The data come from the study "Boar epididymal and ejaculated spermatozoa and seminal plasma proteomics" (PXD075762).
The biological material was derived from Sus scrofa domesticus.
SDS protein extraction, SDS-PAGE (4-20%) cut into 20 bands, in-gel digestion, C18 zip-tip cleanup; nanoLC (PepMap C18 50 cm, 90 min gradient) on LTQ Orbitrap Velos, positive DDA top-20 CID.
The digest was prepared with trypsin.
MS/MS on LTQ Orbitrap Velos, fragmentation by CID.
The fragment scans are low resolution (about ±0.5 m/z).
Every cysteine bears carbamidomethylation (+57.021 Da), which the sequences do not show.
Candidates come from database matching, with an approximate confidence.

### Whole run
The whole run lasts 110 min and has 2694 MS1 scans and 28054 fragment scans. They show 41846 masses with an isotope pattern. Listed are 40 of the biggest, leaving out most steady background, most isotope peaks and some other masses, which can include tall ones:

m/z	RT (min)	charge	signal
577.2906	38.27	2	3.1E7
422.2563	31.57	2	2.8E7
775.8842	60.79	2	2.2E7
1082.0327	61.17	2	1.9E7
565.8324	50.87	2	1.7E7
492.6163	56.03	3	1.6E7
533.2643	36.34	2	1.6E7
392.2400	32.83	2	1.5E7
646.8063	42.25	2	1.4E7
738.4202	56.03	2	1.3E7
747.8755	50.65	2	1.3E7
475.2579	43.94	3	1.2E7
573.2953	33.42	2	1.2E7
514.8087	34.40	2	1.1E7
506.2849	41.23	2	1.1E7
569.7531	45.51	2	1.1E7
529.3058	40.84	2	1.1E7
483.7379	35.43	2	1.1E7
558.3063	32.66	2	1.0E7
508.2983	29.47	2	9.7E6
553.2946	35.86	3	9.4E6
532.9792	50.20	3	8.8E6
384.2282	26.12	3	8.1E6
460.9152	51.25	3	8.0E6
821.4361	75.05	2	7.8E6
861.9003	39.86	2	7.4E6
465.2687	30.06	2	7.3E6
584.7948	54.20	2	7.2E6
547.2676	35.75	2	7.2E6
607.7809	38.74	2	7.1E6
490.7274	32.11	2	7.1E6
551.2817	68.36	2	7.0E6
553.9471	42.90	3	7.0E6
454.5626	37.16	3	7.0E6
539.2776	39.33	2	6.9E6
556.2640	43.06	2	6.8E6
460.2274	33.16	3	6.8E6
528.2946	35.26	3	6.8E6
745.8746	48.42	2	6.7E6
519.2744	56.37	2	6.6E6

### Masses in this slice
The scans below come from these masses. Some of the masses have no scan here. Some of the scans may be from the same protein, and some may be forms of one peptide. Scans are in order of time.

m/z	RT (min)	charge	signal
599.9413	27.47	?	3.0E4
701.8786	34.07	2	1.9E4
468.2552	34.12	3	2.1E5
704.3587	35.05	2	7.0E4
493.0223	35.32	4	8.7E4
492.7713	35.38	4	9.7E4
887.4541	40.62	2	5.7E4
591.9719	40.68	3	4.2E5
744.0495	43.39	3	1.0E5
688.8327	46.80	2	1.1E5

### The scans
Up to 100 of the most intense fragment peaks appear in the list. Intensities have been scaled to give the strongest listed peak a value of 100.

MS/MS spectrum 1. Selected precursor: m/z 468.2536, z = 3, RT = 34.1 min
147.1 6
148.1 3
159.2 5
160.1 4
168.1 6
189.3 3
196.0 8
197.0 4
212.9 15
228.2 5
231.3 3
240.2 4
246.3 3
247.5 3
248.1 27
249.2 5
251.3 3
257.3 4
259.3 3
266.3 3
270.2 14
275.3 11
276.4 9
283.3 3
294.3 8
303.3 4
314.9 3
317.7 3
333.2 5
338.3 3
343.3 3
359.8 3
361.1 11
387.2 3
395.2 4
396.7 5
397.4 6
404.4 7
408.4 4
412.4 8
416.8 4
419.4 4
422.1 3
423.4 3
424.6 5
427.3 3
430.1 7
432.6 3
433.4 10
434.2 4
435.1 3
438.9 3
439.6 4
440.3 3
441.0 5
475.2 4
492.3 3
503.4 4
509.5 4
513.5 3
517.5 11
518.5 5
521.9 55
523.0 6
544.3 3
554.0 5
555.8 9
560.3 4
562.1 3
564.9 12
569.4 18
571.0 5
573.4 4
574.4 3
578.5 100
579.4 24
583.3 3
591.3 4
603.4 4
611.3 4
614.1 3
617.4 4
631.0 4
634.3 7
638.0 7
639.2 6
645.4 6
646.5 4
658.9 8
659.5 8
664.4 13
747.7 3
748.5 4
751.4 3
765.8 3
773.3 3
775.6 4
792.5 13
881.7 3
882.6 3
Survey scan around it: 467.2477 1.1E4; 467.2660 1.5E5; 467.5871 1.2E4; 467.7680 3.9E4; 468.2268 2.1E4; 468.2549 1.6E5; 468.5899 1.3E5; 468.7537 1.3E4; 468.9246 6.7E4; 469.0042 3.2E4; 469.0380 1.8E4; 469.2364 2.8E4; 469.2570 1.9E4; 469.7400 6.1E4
Hits:
* SCLLHQFIEKK [almost certain, 99%]
Source protein: Ras-related protein Rab-4 (RAB4A, A0A8D0NXP9)
Assignments:
147.1 y1
248.1 b2
275.3 y2
361.1 b3
517.5 y4
518.5 y4 M+1
521.9 y8(2+)
555.8 b9-18(2+)
564.9 b9(2+)
569.4 y9-18(2+)
578.5 y9(2+)
611.3 b5
664.4 y5
792.5 y6

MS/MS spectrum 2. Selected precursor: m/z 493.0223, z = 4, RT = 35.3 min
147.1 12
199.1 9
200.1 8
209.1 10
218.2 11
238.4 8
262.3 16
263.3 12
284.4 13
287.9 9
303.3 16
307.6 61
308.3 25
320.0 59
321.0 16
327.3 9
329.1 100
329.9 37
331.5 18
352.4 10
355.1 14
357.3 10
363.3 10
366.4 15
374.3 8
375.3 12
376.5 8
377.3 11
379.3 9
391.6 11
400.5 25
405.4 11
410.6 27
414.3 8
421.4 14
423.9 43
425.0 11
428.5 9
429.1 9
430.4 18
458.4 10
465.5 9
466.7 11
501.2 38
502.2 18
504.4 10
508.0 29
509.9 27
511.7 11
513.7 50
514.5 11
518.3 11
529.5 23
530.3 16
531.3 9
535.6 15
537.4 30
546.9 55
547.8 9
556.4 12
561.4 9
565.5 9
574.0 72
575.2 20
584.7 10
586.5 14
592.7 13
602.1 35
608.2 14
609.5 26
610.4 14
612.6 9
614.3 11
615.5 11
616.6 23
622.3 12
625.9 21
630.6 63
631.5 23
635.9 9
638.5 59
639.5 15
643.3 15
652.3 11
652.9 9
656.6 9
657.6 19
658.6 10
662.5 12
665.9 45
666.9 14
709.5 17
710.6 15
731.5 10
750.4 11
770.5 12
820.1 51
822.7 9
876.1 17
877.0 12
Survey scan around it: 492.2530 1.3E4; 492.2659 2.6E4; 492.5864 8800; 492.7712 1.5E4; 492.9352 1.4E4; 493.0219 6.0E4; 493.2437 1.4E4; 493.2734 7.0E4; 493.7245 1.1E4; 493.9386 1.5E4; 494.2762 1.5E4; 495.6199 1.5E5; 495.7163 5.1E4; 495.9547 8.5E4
Hits:
* YRKGPEDTAQLAHAVLAK selected as M+1 [almost certain, 99%]
Source protein: Syntaxin-binding protein 1 (A0A480K7E6)
Assignments:
320.0 b2
423.9 b7(2+)
501.2 y5
513.7 b14(3+)
546.9 b15(3+)
574.0 b10(2+)
602.1 b5
630.6 b11(2+)
638.5 y6
639.5 y6 M+1
665.9 b12(2+)

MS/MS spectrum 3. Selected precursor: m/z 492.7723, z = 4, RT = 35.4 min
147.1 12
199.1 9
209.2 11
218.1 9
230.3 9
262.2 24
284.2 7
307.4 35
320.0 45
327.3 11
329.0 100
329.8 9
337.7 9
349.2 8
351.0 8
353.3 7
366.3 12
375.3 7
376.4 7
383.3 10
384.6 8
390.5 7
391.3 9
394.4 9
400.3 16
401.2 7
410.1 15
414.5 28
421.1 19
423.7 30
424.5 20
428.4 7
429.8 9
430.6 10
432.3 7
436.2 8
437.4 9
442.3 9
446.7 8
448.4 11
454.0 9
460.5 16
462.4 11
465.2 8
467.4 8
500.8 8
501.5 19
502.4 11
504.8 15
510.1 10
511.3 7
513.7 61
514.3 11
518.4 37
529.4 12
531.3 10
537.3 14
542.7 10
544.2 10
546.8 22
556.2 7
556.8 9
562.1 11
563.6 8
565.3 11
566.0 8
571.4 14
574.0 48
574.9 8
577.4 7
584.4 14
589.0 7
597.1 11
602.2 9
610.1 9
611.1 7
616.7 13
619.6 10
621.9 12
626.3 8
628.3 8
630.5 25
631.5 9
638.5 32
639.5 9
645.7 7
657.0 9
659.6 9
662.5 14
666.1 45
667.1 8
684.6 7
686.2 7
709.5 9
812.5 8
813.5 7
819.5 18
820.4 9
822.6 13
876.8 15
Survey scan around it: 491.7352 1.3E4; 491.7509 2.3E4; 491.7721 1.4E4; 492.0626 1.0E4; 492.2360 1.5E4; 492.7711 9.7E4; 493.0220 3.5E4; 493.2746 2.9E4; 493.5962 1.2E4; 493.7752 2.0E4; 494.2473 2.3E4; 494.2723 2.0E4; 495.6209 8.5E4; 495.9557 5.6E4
Hits:
* YRKGPEDTAQLAHAVLAK [almost certain, 99%]
Source protein: Syntaxin-binding protein 1 (A0A480K7E6)
Assignments:
147.1 y1
218.1 y2
320.0 y6(2+) or b2
448.4 b3
501.5 y5
510.1 b9(2+)
513.7 b14(3+)
562.1 y11(2+)
574.0 b10(2+)
584.4 b5-18 or b16(3+)
619.6 y12(2+)
630.5 b11(2+)
638.5 y6
639.5 y6 M+1
666.1 b12(2+)
709.5 y7
819.5 b15(2+)
822.6 y8

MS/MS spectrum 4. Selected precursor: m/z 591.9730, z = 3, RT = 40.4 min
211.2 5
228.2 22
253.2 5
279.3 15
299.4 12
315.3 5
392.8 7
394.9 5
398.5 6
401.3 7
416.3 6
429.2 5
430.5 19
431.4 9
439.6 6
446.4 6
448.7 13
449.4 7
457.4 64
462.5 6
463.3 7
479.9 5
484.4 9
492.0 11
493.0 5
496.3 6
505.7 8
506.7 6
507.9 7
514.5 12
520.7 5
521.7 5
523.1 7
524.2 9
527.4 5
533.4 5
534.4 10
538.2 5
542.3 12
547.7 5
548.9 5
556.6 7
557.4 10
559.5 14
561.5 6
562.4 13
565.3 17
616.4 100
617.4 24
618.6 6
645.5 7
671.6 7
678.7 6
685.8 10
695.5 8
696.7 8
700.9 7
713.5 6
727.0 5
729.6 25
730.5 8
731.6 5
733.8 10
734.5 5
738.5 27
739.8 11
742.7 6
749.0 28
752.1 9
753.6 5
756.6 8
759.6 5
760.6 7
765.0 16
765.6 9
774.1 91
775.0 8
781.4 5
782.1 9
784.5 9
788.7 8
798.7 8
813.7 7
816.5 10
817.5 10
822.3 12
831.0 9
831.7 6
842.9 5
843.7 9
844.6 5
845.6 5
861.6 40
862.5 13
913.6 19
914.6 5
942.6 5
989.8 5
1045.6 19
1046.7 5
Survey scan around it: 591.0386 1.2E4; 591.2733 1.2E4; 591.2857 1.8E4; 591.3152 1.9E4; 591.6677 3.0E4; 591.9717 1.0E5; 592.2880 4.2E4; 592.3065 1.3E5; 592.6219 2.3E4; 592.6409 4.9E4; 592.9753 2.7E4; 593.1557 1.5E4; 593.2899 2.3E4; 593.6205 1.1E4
Hits:
* LNAFKADTPSLGEGPEK [almost certain, 99%]
Source protein: Syntaxin-binding protein 1 (A0A480K7E6)
Assignments:
228.2 b2
299.4 b3
430.5 y4
446.4 b4
457.4 y9(2+)
514.5 b10-18(2+)
559.5 y5
565.3 y11(2+)
616.4 y6
617.4 y6 M+1
645.5 b6
729.6 y7
730.5 y7 M+1
738.5 y14(2+)
760.6 b7
774.1 y15(2+)
816.5 y8
831.0 y16(2+)
861.6 b8
862.5 b8 M+1
913.6 y9
914.6 y9 M+1
1045.6 b10
1046.7 b10 M+1

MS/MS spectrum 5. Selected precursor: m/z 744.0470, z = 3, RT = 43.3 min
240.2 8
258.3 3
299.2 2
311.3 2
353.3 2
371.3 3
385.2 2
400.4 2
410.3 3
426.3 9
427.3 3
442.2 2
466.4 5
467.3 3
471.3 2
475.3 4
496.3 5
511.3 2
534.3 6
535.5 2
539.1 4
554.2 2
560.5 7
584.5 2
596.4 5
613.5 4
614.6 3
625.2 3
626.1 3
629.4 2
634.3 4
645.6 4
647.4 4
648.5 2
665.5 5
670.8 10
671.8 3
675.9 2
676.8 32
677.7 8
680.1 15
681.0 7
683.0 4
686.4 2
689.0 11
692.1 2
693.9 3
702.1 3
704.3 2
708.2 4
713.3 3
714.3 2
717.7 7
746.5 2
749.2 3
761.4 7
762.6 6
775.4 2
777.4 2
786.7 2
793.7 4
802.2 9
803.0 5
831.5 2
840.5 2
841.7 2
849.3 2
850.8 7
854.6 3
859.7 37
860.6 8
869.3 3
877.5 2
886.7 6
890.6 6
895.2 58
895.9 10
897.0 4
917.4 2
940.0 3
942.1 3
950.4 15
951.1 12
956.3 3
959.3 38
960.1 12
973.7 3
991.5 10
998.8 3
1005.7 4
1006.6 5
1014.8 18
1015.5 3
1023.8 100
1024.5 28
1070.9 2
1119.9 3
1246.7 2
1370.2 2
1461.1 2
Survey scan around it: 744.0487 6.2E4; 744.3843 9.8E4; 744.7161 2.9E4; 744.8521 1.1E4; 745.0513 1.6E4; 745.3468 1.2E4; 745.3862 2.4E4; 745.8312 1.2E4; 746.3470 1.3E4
Hits:
* AIEQADLLQEKTENIYHSK [almost certain, 99%]
Source protein: AP complex subunit sigma (AP1S2, A0A8D0JGX3)
Assignments:
371.3 y3
442.2 b4
534.3 y4
560.5 y9(2+)
647.4 y5
670.8 b12(2+)
676.8 y17-18(3+)
680.1 y11-18(2+)
689.0 y11(2+)
761.4 y6
802.2 y13(2+)
854.6 b8
859.7 y14(2+)
895.2 y15(2+)
950.4 y16-18(2+) or y16-17(2+)
959.3 y16(2+)
991.5 y8
1014.8 y17-18(2+)
1023.8 y17(2+)

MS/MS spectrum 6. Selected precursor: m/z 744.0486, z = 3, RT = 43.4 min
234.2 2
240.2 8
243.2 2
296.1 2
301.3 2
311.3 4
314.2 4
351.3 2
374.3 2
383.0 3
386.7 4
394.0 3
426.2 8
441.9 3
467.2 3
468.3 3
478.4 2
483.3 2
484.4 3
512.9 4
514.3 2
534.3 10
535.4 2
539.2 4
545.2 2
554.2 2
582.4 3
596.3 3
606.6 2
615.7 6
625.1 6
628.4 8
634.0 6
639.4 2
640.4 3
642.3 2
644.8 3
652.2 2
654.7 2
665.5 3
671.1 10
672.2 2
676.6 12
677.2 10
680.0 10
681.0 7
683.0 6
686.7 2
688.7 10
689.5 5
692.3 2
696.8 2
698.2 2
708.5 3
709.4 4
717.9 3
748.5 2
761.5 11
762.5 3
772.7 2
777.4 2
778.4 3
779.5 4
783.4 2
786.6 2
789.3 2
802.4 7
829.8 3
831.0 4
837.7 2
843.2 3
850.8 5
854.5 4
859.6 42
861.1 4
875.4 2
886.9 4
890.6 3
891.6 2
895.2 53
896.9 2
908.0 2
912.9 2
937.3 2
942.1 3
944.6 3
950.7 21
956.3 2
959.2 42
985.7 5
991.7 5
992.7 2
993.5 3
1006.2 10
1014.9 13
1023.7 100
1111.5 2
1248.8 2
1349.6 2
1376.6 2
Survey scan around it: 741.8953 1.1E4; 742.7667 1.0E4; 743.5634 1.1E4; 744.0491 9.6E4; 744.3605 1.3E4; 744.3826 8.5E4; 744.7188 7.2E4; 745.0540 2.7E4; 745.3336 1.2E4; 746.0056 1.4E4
The same precursor as scan 5 and at about the same time. The peaks in common include that scan's y4, y6, y8, y11(2+), y14(2+), y15(2+), y16(2+) and y17(2+).
Hits:
* AIEQADLLQEKTENIYHSK [almost certain, 99%]
Source protein: AP complex subunit sigma (AP1S2, A0A8D0JGX3)
Assignments:
234.2 y2
314.2 b3
534.3 y4
535.4 y4 M+1
628.4 b6
671.1 b12(2+)
680.0 y11-18(2+)
688.7 y11(2+)
761.5 y6
762.5 y6 M+1
854.5 b8
859.6 y14(2+)
890.6 y7
891.6 y7 M+1
895.2 y15(2+)
959.2 y16(2+)
991.7 y8
992.7 y8 M+1
1014.9 y17-18(2+) or y17-17(2+)
1023.7 y17(2+)
1248.8 y10
1376.6 y11

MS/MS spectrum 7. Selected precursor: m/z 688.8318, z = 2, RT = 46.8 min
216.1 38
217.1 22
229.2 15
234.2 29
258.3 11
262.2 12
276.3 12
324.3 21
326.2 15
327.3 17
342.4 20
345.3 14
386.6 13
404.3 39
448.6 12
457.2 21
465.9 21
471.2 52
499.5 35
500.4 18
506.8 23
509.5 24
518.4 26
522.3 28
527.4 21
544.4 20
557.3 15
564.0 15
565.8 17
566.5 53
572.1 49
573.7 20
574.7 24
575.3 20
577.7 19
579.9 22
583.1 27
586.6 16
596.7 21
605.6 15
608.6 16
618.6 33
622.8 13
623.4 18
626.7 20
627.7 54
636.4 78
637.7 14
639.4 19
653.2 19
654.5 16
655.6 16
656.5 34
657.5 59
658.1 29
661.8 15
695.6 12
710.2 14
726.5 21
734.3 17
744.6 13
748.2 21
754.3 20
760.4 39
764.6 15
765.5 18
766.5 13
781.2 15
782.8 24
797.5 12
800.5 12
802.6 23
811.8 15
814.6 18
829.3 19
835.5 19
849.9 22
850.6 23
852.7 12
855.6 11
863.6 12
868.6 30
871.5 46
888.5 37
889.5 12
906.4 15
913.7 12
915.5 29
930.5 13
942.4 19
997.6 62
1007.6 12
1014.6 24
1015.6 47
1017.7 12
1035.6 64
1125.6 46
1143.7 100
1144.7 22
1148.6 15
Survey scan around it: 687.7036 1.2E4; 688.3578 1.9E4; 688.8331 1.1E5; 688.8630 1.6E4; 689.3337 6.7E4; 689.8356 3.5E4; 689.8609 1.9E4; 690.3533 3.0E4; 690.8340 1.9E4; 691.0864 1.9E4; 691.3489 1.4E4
Hits:
* EVLFQHGGFQQS [almost certain, 99%]
Source protein: Phosphopantothenoylcysteine decarboxylase (PPCDC, A0A4X1TSH6)
Assignments:
229.2 b2
234.2 y2
324.3 b3-18
342.4 b3
345.3 y3-17
509.5 y4 or y9-18(2+)
518.4 y9(2+)
566.5 y5
623.4 y6
636.4 b11(2+)
760.4 y7
868.6 b8
888.5 y8
889.5 y8 M+1
997.6 b9-18
1015.6 b9
1035.6 y9
1125.6 b10-18
1143.7 b10
1144.7 b10 M+1
1148.6 y10

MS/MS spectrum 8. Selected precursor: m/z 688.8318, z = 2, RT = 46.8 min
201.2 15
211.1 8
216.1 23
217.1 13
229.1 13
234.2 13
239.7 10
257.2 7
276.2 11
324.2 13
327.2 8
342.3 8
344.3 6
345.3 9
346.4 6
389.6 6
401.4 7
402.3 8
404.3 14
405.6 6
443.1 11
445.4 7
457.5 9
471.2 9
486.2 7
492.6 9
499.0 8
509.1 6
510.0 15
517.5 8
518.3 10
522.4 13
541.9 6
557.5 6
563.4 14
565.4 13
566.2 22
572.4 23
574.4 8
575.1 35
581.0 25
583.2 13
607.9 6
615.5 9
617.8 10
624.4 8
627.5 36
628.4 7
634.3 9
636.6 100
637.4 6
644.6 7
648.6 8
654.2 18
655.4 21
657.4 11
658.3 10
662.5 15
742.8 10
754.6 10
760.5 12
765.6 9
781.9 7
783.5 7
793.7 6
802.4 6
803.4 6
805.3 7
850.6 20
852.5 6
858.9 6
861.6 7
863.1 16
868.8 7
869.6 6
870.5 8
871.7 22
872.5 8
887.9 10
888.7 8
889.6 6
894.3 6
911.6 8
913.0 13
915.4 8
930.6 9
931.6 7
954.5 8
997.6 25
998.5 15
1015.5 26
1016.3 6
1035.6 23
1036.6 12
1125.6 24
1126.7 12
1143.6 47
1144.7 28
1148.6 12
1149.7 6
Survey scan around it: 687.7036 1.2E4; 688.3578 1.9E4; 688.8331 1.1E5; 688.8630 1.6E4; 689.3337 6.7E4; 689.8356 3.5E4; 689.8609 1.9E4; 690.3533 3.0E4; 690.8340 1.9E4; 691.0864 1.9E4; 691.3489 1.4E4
The same precursor as scan 7 and at about the same time. The peaks in common include that scan's b10, b11(2+), y2, y5, y7, y9, y9(2+) and y10.
Hits:
* EVLFQHGGFQQS [almost certain, 99%]
Source protein: Phosphopantothenoylcysteine decarboxylase (PPCDC, A0A4X1TSH6)
Assignments:
201.2 a2
211.1 b2-18
216.1 y2-18
229.1 b2
234.2 y2
324.2 b3-18
342.3 b3
344.3 y3-18
471.2 b4-18
518.3 y9(2+)
566.2 y5
575.1 y10(2+)
624.4 y11(2+)
627.5 b11-18(2+)
636.6 b11(2+)
754.6 b6
760.5 y7
783.5 a7
997.6 b9-18
998.5 b9-18 M+1
1015.5 b9
1035.6 y9
1036.6 y9 M+1
1125.6 b10-18
1126.7 b10-18 M+1
1143.6 b10
1144.7 b10 M+1
1148.6 y10
1149.7 y10 M+1

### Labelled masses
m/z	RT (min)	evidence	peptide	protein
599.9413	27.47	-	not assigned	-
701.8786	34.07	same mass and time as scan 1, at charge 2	SCLLHQFIEKK	RAB4A
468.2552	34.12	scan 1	SCLLHQFIEKK	RAB4A
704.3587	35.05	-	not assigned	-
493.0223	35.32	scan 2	YRKGPEDTAQLAHAVLAK selected as M+1	Syntaxin-binding protein 1 (A0A480K7E6)
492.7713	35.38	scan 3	YRKGPEDTAQLAHAVLAK	Syntaxin-binding protein 1 (A0A480K7E6)
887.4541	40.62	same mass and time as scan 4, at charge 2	LNAFKADTPSLGEGPEK	Syntaxin-binding protein 1 (A0A480K7E6)
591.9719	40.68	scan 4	LNAFKADTPSLGEGPEK	Syntaxin-binding protein 1 (A0A480K7E6)
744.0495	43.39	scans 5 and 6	AIEQADLLQEKTENIYHSK	AP1S2
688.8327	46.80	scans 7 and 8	EVLFQHGGFQQS	PPCDC

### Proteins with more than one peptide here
- Scans 2, 3 and 4: 2 peptides of Syntaxin-binding protein 1 (A0A480K7E6). These scans cover residues 206-240 of its 608 residues.